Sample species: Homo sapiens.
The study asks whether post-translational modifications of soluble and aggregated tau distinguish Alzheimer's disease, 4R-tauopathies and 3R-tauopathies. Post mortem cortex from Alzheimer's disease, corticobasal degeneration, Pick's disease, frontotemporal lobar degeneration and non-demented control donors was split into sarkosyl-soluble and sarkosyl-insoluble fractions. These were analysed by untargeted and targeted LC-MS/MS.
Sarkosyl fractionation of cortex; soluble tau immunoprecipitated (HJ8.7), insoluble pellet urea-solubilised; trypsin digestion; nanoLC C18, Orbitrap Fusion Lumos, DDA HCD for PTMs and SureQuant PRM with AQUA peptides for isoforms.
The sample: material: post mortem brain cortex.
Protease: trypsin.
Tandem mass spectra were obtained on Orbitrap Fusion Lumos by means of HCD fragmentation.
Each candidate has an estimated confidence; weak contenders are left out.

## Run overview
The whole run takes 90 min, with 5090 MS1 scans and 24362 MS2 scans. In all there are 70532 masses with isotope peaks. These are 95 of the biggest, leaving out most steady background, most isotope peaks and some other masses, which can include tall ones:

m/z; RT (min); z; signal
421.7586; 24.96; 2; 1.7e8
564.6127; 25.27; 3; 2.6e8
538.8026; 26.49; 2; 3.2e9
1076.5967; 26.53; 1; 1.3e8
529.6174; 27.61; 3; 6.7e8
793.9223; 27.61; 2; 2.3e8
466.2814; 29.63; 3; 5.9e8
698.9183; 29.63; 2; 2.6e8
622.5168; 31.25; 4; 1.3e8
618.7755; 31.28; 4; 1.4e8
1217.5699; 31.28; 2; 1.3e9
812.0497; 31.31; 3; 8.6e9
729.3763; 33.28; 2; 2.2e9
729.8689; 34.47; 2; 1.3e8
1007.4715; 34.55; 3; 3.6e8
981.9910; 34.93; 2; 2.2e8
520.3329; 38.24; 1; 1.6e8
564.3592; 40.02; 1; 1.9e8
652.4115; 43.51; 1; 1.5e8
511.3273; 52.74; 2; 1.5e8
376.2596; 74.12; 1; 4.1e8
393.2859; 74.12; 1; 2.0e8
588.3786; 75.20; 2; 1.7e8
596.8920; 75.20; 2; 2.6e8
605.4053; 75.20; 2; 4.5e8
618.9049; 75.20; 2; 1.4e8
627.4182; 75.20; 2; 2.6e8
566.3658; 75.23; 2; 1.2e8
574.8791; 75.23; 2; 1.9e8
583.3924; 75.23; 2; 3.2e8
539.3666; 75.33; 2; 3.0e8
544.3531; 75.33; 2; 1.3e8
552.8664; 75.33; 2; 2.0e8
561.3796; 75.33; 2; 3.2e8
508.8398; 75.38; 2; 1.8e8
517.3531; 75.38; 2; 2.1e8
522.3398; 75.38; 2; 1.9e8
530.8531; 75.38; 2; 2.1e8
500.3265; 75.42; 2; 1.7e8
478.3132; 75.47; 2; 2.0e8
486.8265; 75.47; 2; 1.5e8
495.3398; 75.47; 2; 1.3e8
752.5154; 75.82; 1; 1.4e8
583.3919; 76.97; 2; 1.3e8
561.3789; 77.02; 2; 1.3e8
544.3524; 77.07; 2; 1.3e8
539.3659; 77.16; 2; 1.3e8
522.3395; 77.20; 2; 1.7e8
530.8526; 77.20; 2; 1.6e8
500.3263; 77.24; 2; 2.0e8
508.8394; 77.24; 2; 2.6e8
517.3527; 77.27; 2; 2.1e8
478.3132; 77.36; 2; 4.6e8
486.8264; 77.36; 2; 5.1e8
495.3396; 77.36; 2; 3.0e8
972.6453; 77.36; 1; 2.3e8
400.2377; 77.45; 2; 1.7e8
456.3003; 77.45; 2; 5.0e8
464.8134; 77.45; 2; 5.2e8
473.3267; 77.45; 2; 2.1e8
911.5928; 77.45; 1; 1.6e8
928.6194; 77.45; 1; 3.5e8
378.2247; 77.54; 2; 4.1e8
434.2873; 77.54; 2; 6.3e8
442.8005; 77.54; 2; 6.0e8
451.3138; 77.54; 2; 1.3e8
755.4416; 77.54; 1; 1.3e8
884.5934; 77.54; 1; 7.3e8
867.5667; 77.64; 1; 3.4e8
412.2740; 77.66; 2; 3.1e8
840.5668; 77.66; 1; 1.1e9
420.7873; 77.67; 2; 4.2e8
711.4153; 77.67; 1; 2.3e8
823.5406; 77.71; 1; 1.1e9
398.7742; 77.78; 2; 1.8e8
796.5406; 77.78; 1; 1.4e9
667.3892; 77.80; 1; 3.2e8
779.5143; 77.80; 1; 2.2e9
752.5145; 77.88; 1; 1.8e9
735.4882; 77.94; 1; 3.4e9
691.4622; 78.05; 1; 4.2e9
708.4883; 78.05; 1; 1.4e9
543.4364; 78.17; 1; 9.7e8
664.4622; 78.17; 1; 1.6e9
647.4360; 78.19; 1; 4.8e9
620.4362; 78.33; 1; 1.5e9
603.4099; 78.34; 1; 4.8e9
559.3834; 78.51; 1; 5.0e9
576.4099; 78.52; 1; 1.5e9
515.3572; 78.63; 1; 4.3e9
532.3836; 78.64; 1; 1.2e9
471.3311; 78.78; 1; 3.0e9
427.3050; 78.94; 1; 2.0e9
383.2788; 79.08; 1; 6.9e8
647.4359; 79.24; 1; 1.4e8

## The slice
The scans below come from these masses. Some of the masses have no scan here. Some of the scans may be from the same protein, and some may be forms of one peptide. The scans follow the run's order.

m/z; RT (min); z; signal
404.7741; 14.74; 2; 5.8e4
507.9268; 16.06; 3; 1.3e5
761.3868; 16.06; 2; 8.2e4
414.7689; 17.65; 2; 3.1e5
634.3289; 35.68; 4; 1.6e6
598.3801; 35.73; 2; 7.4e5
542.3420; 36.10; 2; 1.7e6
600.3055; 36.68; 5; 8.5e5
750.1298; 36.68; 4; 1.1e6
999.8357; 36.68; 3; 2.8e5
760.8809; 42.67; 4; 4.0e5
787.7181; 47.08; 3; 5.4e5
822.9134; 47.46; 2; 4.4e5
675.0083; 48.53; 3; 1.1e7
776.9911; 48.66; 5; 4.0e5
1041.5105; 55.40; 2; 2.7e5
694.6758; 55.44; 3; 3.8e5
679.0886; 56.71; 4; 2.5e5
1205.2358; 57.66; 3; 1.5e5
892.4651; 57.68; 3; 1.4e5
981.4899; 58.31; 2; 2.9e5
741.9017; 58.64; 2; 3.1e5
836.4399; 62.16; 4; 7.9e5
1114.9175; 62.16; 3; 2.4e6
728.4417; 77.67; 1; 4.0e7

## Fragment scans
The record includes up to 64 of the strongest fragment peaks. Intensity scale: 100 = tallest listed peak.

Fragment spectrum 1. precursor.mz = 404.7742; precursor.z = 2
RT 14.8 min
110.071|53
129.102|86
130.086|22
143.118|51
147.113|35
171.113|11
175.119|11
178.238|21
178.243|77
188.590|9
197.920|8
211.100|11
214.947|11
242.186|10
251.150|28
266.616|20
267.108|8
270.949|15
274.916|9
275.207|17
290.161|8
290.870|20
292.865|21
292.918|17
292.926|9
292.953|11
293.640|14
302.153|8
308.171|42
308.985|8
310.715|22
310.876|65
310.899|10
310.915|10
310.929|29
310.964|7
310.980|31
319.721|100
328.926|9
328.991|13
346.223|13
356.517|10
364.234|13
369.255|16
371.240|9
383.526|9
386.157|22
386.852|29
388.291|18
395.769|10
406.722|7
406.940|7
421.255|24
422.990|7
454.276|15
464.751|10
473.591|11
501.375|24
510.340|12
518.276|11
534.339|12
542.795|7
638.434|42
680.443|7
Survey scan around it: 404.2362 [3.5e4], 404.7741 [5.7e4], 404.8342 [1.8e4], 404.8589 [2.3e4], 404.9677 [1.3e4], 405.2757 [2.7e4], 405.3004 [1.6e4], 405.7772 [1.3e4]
Top hit: AVHLLKK (confidence 0.99)
Protein: Large ribosomal subunit protein uL1m (MRPL1, Q9BYD6)
Peaks accounted for: {"imm. H": 110.071, "y1-H2O": 129.102, "y1-NH3": 130.086, "a2": 143.118, "y1": 147.113, "b2": 171.113, "y2": 275.207, "b3-H2O": 290.161, "b3": 308.171, "y5^2+": 319.721, "HLL internal": 364.234, "y6^2+": 369.255, "y3": 388.291, "parent-H2O^2+": 395.769, "b4": 421.255, "y4": 501.375, "b5": 534.339, "y5": 638.434}

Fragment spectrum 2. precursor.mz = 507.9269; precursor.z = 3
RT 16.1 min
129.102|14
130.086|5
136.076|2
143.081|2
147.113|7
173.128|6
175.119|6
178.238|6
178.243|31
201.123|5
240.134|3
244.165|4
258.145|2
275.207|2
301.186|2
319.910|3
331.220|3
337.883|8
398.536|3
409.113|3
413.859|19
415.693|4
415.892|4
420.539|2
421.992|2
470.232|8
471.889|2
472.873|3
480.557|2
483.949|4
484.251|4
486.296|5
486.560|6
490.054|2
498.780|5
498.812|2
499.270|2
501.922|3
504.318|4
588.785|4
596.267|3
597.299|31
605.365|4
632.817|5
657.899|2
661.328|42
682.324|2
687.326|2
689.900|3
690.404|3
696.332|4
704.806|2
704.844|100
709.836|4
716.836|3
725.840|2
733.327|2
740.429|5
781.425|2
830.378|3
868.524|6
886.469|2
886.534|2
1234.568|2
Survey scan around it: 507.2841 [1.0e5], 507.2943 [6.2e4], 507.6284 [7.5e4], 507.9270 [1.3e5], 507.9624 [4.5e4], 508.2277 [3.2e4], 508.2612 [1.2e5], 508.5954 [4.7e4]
Top hit: ISGAPEKYESERR (confidence 0.99)
Protein: Myelin-associated glycoprotein (MAG, P20916)
Peaks accounted for: {"imm. Y": 136.076, "a2": 173.128, "y1": 175.119, "b2": 201.123, "b3-H2O": 240.134, "b3": 258.145, "y2": 331.220, "y12^3+": 470.232, "y7^2+": 484.251, "parent-H2O^3+": 501.922, "y9-NH3^2+": 588.785, "y9^2+": 597.299, "y10^2+": 632.817, "y11^2+": 661.328, "y12-NH3^2+": 696.332, "y12^2+": 704.844}

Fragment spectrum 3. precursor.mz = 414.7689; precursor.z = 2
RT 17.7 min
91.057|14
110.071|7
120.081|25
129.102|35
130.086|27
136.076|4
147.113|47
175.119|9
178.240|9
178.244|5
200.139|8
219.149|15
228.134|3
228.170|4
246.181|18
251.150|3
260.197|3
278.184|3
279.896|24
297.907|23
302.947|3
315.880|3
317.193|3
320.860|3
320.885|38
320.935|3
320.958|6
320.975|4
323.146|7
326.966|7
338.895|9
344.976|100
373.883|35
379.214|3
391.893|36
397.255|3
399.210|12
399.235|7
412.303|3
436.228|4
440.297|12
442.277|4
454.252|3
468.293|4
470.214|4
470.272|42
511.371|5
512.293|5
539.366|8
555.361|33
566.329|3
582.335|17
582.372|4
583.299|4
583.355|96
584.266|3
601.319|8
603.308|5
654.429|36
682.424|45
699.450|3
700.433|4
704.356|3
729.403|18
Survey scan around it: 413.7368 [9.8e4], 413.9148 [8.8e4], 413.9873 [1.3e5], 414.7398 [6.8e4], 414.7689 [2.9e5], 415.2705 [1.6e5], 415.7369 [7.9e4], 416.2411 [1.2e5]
Top hit: RIEAIVK (confidence 0.95)
Protein: NADH dehydrogenase [ubiquinone] flavoprotein 2, mitochondrial (NDUFV2, P19404)
Peaks accounted for: {"y1-H2O": 129.102, "y1-NH3": 130.086, "y1": 147.113, "y2-H2O": 228.170, "y2": 246.181, "b3": 399.235, "a4": 442.277, "b4": 470.272, "a5": 555.361, "b5-NH3": 566.329, "b5": 583.355, "a6": 654.429, "b6": 682.424}

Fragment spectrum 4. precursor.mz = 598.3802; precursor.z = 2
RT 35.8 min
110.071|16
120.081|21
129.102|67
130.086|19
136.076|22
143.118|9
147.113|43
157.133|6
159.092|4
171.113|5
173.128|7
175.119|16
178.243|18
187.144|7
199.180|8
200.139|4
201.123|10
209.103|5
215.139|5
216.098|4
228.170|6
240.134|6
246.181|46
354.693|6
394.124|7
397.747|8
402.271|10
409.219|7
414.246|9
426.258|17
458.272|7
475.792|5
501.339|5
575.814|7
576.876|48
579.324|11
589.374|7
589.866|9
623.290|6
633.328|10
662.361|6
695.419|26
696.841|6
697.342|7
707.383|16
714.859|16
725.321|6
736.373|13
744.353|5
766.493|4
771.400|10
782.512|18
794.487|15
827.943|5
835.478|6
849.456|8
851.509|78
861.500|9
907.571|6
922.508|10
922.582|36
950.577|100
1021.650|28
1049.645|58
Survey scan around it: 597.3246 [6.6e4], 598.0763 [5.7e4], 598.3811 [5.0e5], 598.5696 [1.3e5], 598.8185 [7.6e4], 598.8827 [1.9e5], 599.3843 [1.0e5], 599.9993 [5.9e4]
Top hit: (carb)-TLRPALVGVVK (confidence 0.60)
Protein: GrpE protein homolog 1, mitochondrial (GRPEL1, Q9HAV7), if the peptide is right
Peaks accounted for: {"y1-H2O": 129.102, "y1-NH3": 130.086, "y1": 147.113, "y2-H2O": 228.170, "b2-H2O": 240.134, "y2": 246.181, "b7^2+": 397.747, "y4": 402.271, "b3": 414.246, "b8^2+": 426.258, "b9^2+": 475.792, "y5": 501.339, "parent-H2O^2+": 589.374, "parent-NH3^2+": 589.866, "b6": 695.419, "a7": 766.493, "y8": 782.512, "b7": 794.487, "b8": 851.509, "a9": 922.582, "b9": 950.577, "a10": 1021.650, "b10": 1049.645}

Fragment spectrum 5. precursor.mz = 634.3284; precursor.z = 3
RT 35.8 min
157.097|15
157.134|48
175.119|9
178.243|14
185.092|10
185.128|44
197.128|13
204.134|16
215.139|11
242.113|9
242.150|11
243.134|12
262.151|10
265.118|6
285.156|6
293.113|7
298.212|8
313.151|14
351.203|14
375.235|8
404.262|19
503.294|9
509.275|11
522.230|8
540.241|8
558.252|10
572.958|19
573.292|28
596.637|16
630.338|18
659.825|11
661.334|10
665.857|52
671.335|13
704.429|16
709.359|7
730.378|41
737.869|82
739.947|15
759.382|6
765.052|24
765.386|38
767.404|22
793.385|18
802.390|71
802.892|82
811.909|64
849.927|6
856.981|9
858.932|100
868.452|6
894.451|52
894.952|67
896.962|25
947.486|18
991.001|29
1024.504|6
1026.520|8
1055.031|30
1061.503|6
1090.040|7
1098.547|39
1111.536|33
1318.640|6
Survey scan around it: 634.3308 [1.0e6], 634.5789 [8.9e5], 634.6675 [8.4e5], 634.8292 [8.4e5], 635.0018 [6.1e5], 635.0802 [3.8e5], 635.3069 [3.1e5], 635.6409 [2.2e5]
Top hit: LALEGVEKERDFYFGK (confidence 0.90)
Protein: Microtubule-associated protein RP/EB family member 2 (MAPRE2, Q15555)
Peaks accounted for: {"a2": 157.134, "b2": 185.128, "y2": 204.134, "b3": 298.212, "y3": 351.203, "y14^3+": 572.958, "y14^3+ isotope": 573.292, "y15^3+": 596.637, "y10^2+": 659.825, "y5": 661.334, "y11^2+": 709.359, "y12^2+": 737.869, "y13-H2O^2+": 793.385, "y13^2+": 802.390, "y13^2+ isotope": 802.892, "y14-H2O^2+": 849.927, "y14^2+": 858.932, "y15^2+": 894.451, "y15^2+ isotope": 894.952, "y8": 1061.503, "y10": 1318.640}

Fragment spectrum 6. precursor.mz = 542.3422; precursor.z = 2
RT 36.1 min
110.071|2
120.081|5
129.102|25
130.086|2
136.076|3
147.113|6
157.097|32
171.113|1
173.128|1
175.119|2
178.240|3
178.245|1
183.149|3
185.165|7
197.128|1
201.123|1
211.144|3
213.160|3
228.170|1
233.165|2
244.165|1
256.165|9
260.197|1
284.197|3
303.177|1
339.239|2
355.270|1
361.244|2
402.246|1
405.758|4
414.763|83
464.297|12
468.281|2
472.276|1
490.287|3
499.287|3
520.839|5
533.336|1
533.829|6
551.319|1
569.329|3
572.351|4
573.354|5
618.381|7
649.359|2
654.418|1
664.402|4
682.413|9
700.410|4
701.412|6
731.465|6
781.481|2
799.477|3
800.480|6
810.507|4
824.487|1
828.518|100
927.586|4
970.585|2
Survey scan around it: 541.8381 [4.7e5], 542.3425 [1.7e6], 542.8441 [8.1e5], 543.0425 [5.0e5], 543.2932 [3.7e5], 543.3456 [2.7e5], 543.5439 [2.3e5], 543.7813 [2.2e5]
Top hit: (carb)-LVPLKETIK (confidence 0.85)
Protein: ATP synthase F(1) complex subunit beta, mitochondrial (ATP5F1B, P06576)
Peaks accounted for: {"a1": 129.102, "y1-NH3": 130.086, "y1": 147.113, "b1": 157.097, "PL-CO internal": 183.149, "VP internal": 197.128, "PL internal": 211.144, "a2": 228.170, "b2": 256.165, "y2": 260.197, "PLK internal": 339.239, "y3": 361.244, "y7-H2O^2+": 405.758, "y7^2+": 414.763, "y8^2+": 464.297, "PLKE internal": 468.281, "y4-H2O": 472.276, "y4": 490.287, "parent-H2O^2+": 533.336, "parent-NH3^2+": 533.829, "PLKET internal": 569.329, "y5": 618.381, "PLKETI internal": 682.413, "y6": 731.465, "y7-H2O": 810.507, "b7": 824.487, "y7": 828.518, "y8": 927.586}

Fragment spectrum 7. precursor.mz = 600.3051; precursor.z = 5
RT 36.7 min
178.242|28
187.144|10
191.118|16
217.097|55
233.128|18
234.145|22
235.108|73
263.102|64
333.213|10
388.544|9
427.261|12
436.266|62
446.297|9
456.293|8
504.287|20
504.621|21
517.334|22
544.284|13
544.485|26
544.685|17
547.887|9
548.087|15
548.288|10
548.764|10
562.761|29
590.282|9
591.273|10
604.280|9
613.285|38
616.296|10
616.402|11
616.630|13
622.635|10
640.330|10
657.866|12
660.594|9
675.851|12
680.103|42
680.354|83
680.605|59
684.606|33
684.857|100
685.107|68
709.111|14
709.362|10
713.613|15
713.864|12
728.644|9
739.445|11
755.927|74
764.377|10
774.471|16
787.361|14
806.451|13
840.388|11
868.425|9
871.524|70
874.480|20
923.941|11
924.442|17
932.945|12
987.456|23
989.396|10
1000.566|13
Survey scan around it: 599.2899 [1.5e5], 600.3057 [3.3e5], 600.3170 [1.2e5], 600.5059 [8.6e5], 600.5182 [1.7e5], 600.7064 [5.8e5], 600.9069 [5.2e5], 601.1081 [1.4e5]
Top hit: FDPYEHEALFHTPVEGKEPGTVALVSK (confidence 0.99)
Protein: GrpE protein homolog 1, mitochondrial (GRPEL1, Q9HAV7)
Peaks accounted for: {"y2": 234.145, "a2": 235.108, "b2": 263.102, "y3": 333.213, "y9-H2O^2+": 427.261, "y9^2+": 436.266, "y4": 446.297, "y15^3+": 504.287, "y15^3+ isotope": 504.621, "y5": 517.334, "y25^5+": 547.887, "y25^5+ isotope": 548.087, "y25^5+ 2nd isotope": 548.288, "y6": 616.402, "PVEGKE internal": 640.330, "y13^2+": 657.866, "y15^2+": 755.927, "y8": 774.471, "y16^2+": 806.451, "y9": 871.524, "b8": 989.396, "y10": 1000.566}

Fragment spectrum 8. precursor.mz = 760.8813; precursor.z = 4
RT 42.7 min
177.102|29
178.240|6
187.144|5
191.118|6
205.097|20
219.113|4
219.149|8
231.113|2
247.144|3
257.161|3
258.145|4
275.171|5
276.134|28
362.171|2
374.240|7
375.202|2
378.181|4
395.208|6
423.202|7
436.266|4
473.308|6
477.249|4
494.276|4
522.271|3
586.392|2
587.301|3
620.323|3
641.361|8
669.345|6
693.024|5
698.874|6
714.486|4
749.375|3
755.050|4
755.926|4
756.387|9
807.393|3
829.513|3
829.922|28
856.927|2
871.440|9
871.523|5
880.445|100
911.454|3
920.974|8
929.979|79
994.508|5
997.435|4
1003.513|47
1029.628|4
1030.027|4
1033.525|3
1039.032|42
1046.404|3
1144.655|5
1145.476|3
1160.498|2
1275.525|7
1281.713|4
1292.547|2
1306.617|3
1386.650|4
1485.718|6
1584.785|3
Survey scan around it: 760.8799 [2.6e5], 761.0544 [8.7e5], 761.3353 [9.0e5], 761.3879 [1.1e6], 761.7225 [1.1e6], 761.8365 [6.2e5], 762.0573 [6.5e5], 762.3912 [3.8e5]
Top hit: not identified

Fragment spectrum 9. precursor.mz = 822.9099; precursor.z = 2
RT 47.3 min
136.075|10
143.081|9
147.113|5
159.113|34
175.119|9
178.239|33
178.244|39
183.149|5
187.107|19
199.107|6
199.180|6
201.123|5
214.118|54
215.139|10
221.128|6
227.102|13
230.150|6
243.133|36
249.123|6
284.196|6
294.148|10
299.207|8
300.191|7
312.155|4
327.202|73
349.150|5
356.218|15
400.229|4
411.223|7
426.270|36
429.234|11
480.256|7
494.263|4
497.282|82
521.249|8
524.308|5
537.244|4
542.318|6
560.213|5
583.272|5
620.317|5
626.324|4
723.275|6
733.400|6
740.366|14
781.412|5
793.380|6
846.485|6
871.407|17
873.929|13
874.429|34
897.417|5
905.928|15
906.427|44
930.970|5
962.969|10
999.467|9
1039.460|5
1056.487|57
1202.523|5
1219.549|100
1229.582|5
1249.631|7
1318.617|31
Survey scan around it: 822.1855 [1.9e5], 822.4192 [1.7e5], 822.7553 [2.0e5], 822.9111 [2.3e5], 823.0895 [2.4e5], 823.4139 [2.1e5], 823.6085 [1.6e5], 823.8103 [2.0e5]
Top hit: (carb)-VALVYGQMNEPPGAR (confidence 0.90)
Protein: ATP synthase F(1) complex subunit beta, mitochondrial (ATP5F1B, P06576)
Peaks accounted for: {"imm. Y": 136.075, "b1": 143.081, "y1": 175.119, "EP-CO internal": 199.107, "b2": 214.118, "EP internal": 227.102, "ALV internal": 284.196, "a3": 299.207, "b3": 327.202, "YGQ internal": 349.150, "y4": 400.229, "b4": 426.270, "y5-NH3": 480.256, "y5": 497.282, "y6": 626.324, "y7": 740.366, "y8": 871.407, "y9": 999.467, "y10-NH3": 1039.460, "y10": 1056.487, "y11-NH3": 1202.523, "y11": 1219.549, "y12": 1318.617}

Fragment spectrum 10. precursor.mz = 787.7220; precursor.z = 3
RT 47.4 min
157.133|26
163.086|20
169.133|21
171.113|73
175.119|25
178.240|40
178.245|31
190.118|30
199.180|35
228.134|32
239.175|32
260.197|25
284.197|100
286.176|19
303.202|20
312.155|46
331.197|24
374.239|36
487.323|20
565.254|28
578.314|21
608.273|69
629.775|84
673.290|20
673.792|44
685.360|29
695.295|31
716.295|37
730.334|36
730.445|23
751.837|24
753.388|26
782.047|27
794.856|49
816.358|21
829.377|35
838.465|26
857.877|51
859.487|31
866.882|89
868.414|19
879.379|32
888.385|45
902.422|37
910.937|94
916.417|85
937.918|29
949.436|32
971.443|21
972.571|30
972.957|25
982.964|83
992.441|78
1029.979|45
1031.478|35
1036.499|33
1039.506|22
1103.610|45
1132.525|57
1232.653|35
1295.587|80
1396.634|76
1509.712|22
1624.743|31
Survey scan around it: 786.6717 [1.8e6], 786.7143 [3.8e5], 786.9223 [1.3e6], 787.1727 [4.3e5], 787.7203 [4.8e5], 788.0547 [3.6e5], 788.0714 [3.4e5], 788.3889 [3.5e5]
Top hit: (carb)-TREGNDLYHEMIESGVINLK (confidence 0.30)
Protein: ATP synthase F(1) complex subunit beta, mitochondrial (ATP5F1B, P06576), if the peptide is right
Peaks accounted for: {"y2": 260.197, "y3": 374.239, "y4": 487.323, "b9^2+": 565.254, "b10^2+": 629.775, "y12^2+": 685.360, "b11^2+": 695.295, "b6": 716.295, "y7": 730.445, "b12^2+": 751.837, "parent-NH3^3+": 782.047, "b13^2+": 816.358, "b7": 829.377, "y8": 859.487, "b15-H2O^2+": 879.379, "b15^2+": 888.385, "b16^2+": 937.918, "y9": 972.571, "b8": 992.441, "y10": 1103.610, "y11": 1232.653}

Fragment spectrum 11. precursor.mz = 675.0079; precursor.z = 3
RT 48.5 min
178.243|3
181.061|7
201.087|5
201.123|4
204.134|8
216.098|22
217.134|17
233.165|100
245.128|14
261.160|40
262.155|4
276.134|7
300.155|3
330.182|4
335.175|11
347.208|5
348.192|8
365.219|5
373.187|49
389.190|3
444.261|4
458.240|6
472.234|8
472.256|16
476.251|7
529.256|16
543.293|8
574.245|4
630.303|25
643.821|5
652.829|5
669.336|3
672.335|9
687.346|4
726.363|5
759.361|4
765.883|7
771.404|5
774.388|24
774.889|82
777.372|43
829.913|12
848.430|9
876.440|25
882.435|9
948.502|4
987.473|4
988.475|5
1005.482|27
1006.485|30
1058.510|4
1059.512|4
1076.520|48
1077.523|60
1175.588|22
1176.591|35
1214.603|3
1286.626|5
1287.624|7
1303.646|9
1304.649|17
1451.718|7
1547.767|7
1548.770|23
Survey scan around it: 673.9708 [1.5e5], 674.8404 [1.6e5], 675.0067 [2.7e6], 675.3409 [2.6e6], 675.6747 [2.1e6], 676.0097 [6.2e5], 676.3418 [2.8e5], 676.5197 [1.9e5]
Top hit: FLSQPFQVAEVFTGHMGK (confidence 0.99)
Protein: ATP synthase F(1) complex subunit beta, mitochondrial (ATP5F1B, P06576)
Peaks accounted for: {"AE internal": 201.087, "LS internal": 201.123, "y2": 204.134, "SQ internal": 216.098, "PF-CO internal": 217.134, "a2": 233.165, "PF internal": 245.128, "b2": 261.160, "FQ internal": 276.134, "VAE internal": 300.155, "b3-H2O": 330.182, "y3": 335.175, "b3": 348.192, "QPF internal": 373.187, "y7^2+": 389.190, "b4-H2O": 458.240, "y4": 472.234, "PFQV internal": 472.256, "b4": 476.251, "y5": 529.256, "PFQVA internal": 543.293, "y6": 630.303, "parent-NH3^3+": 669.336, "PFQVAE internal": 672.335, "y7-H2O": 759.361, "y14^2+": 774.388, "y7": 777.372, "b7": 848.430, "y8": 876.440, "y9-H2O": 987.473, "y9": 1005.482, "y9 isotope": 1006.485, "y10-H2O": 1058.510, "y10-H2O isotope": 1059.512, "y10": 1076.520, "y10 isotope": 1077.523, "y11": 1175.588, "y12-NH3": 1286.626, "y12-NH3 isotope": 1287.624, "y12": 1303.646, "y14": 1547.767}

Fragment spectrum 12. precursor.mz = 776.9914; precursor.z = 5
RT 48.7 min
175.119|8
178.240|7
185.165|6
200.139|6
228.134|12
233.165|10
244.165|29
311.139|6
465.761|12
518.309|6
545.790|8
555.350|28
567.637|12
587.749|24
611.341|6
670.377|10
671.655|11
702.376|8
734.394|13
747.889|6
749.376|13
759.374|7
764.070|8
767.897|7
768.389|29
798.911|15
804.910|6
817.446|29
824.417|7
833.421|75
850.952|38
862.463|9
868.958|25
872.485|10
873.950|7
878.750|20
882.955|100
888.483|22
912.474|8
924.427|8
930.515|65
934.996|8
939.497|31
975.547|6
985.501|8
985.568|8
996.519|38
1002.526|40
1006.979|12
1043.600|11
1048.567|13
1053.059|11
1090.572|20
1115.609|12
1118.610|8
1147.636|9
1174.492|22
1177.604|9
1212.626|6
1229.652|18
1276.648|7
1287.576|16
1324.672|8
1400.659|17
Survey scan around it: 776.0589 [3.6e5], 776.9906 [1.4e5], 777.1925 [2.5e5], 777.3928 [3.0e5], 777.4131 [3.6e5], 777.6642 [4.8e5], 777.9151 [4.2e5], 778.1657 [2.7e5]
Top hit: KGSITSVQAIYVPADDLTDPAPATTFAHLDATTVLSR and a calcium ion in place of two protons (+37.947 Da), position not fixed by the fragments (confidence 0.40)
Protein: ATP synthase F(1) complex subunit beta, mitochondrial (ATP5F1B, P06576), if the peptide is right
Peaks accounted for: {"y1": 175.119, "y16^3+": 567.637, "y16^2+": 850.952, "y8": 862.463, "b9": 872.485, "y25^3+": 878.750, "y18^2+": 934.996, "y9": 975.547, "b10": 985.568, "b19^2+": 1006.979, "y21-H2O^2+": 1090.572}

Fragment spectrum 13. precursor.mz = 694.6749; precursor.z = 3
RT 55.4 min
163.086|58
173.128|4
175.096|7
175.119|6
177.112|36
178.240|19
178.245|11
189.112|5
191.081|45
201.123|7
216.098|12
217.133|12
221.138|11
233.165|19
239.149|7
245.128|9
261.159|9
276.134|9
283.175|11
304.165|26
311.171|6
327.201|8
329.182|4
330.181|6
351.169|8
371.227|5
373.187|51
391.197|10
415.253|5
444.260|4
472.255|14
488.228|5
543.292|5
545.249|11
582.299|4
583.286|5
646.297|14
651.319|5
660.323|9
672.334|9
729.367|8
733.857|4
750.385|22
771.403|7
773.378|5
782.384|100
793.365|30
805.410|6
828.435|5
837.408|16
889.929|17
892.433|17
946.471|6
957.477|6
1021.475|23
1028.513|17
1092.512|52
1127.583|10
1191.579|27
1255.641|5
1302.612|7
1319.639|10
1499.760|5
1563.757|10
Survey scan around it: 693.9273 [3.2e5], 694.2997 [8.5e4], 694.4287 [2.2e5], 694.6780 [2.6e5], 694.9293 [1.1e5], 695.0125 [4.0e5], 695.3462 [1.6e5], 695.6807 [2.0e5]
Top hit: (carb)-FLSQPFQVAEVFTGHM(ox)GK (confidence 0.90)
Protein: ATP synthase F(1) complex subunit beta, mitochondrial (ATP5F1B, P06576)
Peaks accounted for: {"a1": 163.086, "LS-CO internal": 173.128, "b1": 191.081, "LS internal": 201.123, "SQ internal": 216.098, "PF-CO internal": 217.133, "PF internal": 245.128, "FQ internal": 276.134, "b2": 304.165, "LSQ-H2O internal": 311.171, "LSQ internal": 329.182, "y3": 351.169, "b3-H2O": 373.187, "b3": 391.197, "PFQV internal": 472.255, "y4": 488.228, "PFQVA internal": 543.292, "y5": 545.249, "y6-CH4SO": 582.299, "y6": 646.297, "y12-H2O^2+": 651.319, "y12^2+": 660.323, "PFQVAE internal": 672.334, "y7-CH4SO": 729.367, "y13^2+": 733.857, "y14-CH4SO^2+": 750.385, "y14-H2O^2+": 773.378, "y14^2+": 782.384, "y7": 793.365, "y8-CH4SO": 828.435, "y15-H2O^2+": 837.408, "y16^2+": 889.929, "y8": 892.433, "y17^2+": 946.471, "y9-CH4SO": 957.477, "y9": 1021.475, "y10-CH4SO": 1028.513, "y10": 1092.512, "y11-CH4SO": 1127.583, "y11": 1191.579, "y12-CH4SO": 1255.641, "y12-NH3": 1302.612, "y12": 1319.639, "y14-CH4SO": 1499.760, "y14": 1563.757}

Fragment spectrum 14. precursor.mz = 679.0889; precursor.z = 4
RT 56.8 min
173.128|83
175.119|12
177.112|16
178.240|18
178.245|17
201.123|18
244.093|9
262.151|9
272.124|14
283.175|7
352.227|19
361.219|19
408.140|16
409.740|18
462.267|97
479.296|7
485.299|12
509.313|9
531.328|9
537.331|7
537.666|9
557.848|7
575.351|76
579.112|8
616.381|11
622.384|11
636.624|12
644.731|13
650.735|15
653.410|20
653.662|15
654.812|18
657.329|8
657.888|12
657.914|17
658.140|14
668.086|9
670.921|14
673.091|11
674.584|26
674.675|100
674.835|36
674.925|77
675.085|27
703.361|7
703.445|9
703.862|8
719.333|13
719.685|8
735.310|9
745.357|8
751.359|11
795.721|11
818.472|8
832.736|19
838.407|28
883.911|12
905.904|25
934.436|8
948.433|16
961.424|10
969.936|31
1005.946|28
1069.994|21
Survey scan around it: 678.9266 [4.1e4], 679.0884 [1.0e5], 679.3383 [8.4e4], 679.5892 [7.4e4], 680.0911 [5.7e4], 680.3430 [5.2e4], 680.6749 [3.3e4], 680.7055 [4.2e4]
Top hit: SLQDIIAILGMDELSEEDKLTVSR plus a potassium ion in place of a proton (+37.956 Da), site not determined (confidence 0.40)
Protein: ATP synthase F(1) complex subunit beta, mitochondrial (ATP5F1B, P06576), if the peptide is right
Peaks accounted for: {"a2": 173.128, "y1": 175.119, "b2": 201.123, "y2": 262.151, "y6^2+": 352.227, "y3": 361.219, "y7^2+": 409.740, "y4": 462.267, "y5": 575.351, "y23^4+": 657.329, "parent-H2O^4+": 674.584, "parent-NH3^4+": 674.835, "parent-NH3^4+ isotope": 675.085, "y12^2+": 703.361, "y6": 703.445, "y12^2+ isotope": 703.862, "y19^3+": 719.685, "y21^3+": 795.721, "y7": 818.472, "y22^3+": 838.407, "b19^2+": 1069.994}

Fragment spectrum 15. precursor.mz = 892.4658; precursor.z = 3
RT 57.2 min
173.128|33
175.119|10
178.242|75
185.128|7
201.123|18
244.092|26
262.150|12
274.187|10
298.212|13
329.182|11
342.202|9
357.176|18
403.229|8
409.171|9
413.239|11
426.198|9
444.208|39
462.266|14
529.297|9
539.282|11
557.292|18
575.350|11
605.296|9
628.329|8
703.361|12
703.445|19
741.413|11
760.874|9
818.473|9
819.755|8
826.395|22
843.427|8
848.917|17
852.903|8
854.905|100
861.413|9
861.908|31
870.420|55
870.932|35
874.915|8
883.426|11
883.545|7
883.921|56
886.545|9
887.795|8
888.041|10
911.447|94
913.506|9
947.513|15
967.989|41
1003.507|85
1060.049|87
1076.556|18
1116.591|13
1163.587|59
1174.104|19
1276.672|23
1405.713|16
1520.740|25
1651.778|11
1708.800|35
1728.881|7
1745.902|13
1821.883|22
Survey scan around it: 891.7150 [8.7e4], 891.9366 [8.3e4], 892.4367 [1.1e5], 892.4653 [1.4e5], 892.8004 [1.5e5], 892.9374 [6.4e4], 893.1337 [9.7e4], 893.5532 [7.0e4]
Top hit: SLQDIIAILGMDELSEEDKLTVSR (confidence 0.99)
Protein: ATP synthase F(1) complex subunit beta, mitochondrial (ATP5F1B, P06576)
Peaks accounted for: {"a2": 173.128, "y1": 175.119, "IA internal": 185.128, "b2": 201.123, "QD internal": 244.092, "y2": 262.150, "IIA internal": 298.212, "b3": 329.182, "DII internal": 342.202, "LQD internal": 357.176, "DIIA internal": 413.239, "b4-H2O": 426.198, "b4": 444.208, "y4": 462.266, "a5": 529.297, "b5-H2O": 539.282, "b5": 557.292, "y5": 575.350, "y12^2+": 703.361, "y6": 703.445, "b7": 741.413, "y13^2+": 760.874, "y7": 818.473, "y14^2+": 826.395, "y15^2+": 854.905, "y16^2+": 911.447, "y8": 947.513, "y17^2+": 967.989, "y18^2+": 1003.507, "y19^2+": 1060.049, "y9": 1076.556, "y20^2+": 1116.591, "y10": 1163.587, "y21^2+": 1174.104, "y11": 1276.672, "y12": 1405.713, "y13": 1520.740, "y14": 1651.778, "y15": 1708.800, "b16": 1728.881, "y16": 1821.883}

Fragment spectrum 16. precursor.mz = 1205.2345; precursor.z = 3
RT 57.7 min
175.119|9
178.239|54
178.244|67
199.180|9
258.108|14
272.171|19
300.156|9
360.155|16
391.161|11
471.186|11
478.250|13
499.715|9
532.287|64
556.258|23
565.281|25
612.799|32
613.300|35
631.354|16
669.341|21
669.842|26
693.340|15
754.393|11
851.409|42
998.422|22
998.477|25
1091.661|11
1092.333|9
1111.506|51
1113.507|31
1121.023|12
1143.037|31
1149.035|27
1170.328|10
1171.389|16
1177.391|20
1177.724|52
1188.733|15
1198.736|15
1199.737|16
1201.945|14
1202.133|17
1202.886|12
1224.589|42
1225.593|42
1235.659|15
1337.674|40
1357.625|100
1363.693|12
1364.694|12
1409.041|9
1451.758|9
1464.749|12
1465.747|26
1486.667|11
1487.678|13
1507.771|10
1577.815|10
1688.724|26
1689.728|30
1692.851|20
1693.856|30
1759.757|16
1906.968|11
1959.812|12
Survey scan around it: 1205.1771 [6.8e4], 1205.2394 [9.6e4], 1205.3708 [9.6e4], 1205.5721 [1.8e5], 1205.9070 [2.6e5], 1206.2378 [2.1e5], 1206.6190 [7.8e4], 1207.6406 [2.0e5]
Top hit: VM(ox)EDAHLDAILILGEAFASDEPFDFGTQSTTEK (confidence 0.90)
Protein: Atypical kinase COQ8A, mitochondrial (COQ8A, Q8NI60)
Peaks accounted for: {"GEA internal": 258.108, "LDA internal": 300.156, "PFD internal": 360.155, "y4": 478.250, "b9^2+": 499.715, "b10^2+": 556.258, "y5": 565.281, "b11^2+": 612.799, "b11^2+ isotope": 613.300, "b12^2+": 669.341, "b12^2+ isotope": 669.842, "y6": 693.340, "b14^2+": 754.393, "y8": 851.409, "b9": 998.422, "y9": 998.477, "b10": 1111.506, "y10": 1113.507, "b11": 1224.589, "b11 isotope": 1225.593, "b12": 1337.674, "y12": 1357.625, "y13": 1486.667, "y13 isotope": 1487.678, "b14": 1507.771, "y15": 1688.724, "y15 isotope": 1689.728, "y16": 1759.757}

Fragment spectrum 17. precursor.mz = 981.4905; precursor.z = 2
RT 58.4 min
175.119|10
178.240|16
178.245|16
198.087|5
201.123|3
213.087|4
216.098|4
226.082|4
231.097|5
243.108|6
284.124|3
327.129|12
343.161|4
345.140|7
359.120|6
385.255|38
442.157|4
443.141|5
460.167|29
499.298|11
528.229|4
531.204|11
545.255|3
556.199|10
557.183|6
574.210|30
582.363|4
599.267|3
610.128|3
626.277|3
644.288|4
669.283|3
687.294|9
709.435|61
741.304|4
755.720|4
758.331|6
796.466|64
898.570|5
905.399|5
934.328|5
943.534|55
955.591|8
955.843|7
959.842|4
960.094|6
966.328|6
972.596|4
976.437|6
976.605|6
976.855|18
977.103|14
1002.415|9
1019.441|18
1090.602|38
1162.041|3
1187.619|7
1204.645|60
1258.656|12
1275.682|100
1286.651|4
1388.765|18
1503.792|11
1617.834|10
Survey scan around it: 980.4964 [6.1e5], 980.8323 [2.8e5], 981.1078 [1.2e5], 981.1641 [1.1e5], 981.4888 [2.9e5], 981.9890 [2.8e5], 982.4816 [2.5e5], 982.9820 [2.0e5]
Top hit: no peptide assigned

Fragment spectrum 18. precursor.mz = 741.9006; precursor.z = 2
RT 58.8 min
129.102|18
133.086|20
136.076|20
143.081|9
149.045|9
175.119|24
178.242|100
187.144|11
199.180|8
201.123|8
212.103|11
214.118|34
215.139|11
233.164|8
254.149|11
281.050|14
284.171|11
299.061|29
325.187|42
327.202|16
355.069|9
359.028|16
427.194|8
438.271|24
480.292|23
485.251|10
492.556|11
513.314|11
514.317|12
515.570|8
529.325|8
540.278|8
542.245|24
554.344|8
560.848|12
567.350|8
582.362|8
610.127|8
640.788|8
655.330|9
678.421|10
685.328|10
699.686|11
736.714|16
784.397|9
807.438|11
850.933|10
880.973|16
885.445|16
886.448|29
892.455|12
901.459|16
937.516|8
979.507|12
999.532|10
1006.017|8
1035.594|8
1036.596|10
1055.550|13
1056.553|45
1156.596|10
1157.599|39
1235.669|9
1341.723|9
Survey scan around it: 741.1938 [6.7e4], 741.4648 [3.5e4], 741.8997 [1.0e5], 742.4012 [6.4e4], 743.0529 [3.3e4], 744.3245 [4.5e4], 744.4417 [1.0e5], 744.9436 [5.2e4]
Top hit: (carb)-VALTGLTVAEYFR (confidence 0.85)
Protein: ATP synthase F(1) complex subunit beta, mitochondrial (ATP5F1B, P06576)
Peaks accounted for: {"imm. Y": 136.076, "b1": 143.081, "y1": 175.119, "b2": 214.118, "b3": 327.202, "y3": 485.251, "y5": 685.328, "y6": 784.397, "y7": 885.445, "y9": 1055.550, "y10": 1156.596}

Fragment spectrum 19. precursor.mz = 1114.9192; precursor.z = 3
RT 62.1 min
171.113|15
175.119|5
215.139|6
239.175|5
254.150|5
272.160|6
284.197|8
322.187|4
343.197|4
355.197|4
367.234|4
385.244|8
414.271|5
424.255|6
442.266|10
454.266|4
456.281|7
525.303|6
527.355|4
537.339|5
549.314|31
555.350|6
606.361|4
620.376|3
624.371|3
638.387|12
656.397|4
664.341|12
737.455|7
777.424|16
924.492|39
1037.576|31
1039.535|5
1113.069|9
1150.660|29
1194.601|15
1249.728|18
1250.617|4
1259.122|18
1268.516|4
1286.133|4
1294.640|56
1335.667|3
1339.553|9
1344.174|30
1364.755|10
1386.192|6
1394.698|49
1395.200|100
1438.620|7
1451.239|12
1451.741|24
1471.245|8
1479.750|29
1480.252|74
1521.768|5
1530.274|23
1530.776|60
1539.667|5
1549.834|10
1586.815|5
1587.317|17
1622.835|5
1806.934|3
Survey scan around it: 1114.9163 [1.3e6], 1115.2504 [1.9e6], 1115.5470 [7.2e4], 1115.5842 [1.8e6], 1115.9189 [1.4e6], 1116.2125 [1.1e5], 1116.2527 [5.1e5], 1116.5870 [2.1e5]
Top hit: VALTGLTVAEYFRDQEGQDVLLFIDNIFR (confidence 0.99)
Protein: ATP synthase F(1) complex subunit beta, mitochondrial (ATP5F1B, P06576)
Peaks accounted for: {"b2": 171.113, "y1": 175.119, "LT internal": 215.139, "LTG-H2O internal": 254.150, "LTG internal": 272.160, "b3": 284.197, "y2": 322.187, "ALTG internal": 343.197, "b4-H2O": 367.234, "b4": 385.244, "a5": 414.271, "b5-H2O": 424.255, "b5": 442.266, "a6": 527.355, "b6-H2O": 537.339, "y4": 549.314, "b6": 555.350, "b7-H2O": 638.387, "b7": 656.397, "y5": 664.341, "b8-H2O": 737.455, "y6": 777.424, "y7": 924.492, "y8": 1037.576, "y17^2+": 1039.535, "y18^2+": 1113.069, "y9": 1150.660, "y19^2+": 1194.601, "y10": 1249.728, "y20-NH3^2+": 1250.617, "y20^2+": 1259.122, "y21-NH3^2+": 1286.133, "y21^2+": 1294.640, "y22-NH3^2+": 1335.667, "y22^2+": 1344.174, "y11": 1364.755, "y23-NH3^2+": 1386.192, "y23^2+": 1394.698, "y23^2+ isotope": 1395.200, "y24^2+": 1451.239, "y24^2+ isotope": 1451.741, "y25-NH3^2+": 1471.245, "y25^2+": 1479.750, "y25^2+ isotope": 1480.252, "y26-NH3^2+": 1521.768, "y26^2+": 1530.274, "y26^2+ isotope": 1530.776, "y13": 1549.834, "y27^2+": 1586.815, "y27^2+ isotope": 1587.317, "y15": 1806.934}

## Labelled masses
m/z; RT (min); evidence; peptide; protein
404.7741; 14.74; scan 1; AVHLLKK; MRPL1
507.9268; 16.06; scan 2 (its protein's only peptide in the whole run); ISGAPEKYESERR; MAG (rests on one peptide)
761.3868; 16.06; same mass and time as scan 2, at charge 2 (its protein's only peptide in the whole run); ISGAPEKYESERR; MAG (rests on one peptide)
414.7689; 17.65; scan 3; RIEAIVK; NDUFV2
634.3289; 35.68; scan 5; LALEGVEKERDFYFGK; MAPRE2
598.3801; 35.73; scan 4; (carb)-TLRPALVGVVK (uncertain); GRPEL1, if the peptide is right
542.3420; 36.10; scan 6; (carb)-LVPLKETIK; ATP5F1B
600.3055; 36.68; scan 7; FDPYEHEALFHTPVEGKEPGTVALVSK; GRPEL1
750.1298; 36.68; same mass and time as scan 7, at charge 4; FDPYEHEALFHTPVEGKEPGTVALVSK; GRPEL1
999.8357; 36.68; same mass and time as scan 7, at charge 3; FDPYEHEALFHTPVEGKEPGTVALVSK; GRPEL1
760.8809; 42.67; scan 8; not assigned; -
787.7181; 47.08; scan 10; (carb)-TREGNDLYHEMIESGVINLK (only a guess); ATP5F1B, if the peptide is right
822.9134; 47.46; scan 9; (carb)-VALVYGQMNEPPGAR; ATP5F1B
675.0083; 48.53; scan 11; FLSQPFQVAEVFTGHMGK; ATP5F1B
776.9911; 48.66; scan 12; KGSITSVQAIYVPADDLTDPAPATTFAHLDATTVLSR, carrying a calcium ion in place of two protons (+37.947 Da) at an undetermined site (only a guess); ATP5F1B, if the peptide is right
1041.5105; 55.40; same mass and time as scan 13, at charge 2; (carb)-FLSQPFQVAEVFTGHM(ox)GK; ATP5F1B
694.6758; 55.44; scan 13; (carb)-FLSQPFQVAEVFTGHM(ox)GK; ATP5F1B
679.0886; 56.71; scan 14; SLQDIIAILGMDELSEEDKLTVSR plus a potassium ion in place of a proton (+37.956 Da), site not determined (only a guess); ATP5F1B, if the peptide is right
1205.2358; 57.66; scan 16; VM(ox)EDAHLDAILILGEAFASDEPFDFGTQSTTEK; COQ8A
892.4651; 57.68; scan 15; SLQDIIAILGMDELSEEDKLTVSR; ATP5F1B
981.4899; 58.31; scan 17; not assigned; -
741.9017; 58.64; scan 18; (carb)-VALTGLTVAEYFR; ATP5F1B
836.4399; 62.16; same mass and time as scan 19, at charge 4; VALTGLTVAEYFRDQEGQDVLLFIDNIFR; ATP5F1B
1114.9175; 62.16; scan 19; VALTGLTVAEYFRDQEGQDVLLFIDNIFR; ATP5F1B
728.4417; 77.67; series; likely an ethoxylated polymer, one of a series 44.026 Da apart in neutral mass; -

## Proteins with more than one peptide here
- Scans 6, 9, 11, 13, 15, 18 and 19: 6 peptides of ATP synthase F(1) complex subunit beta, mitochondrial (ATP5F1B, P06576). These scans cover residues 265-279, 282-310, 433-456 and 463-489 of its 529 residues. Scans 10, 12 and 14 may belong here too.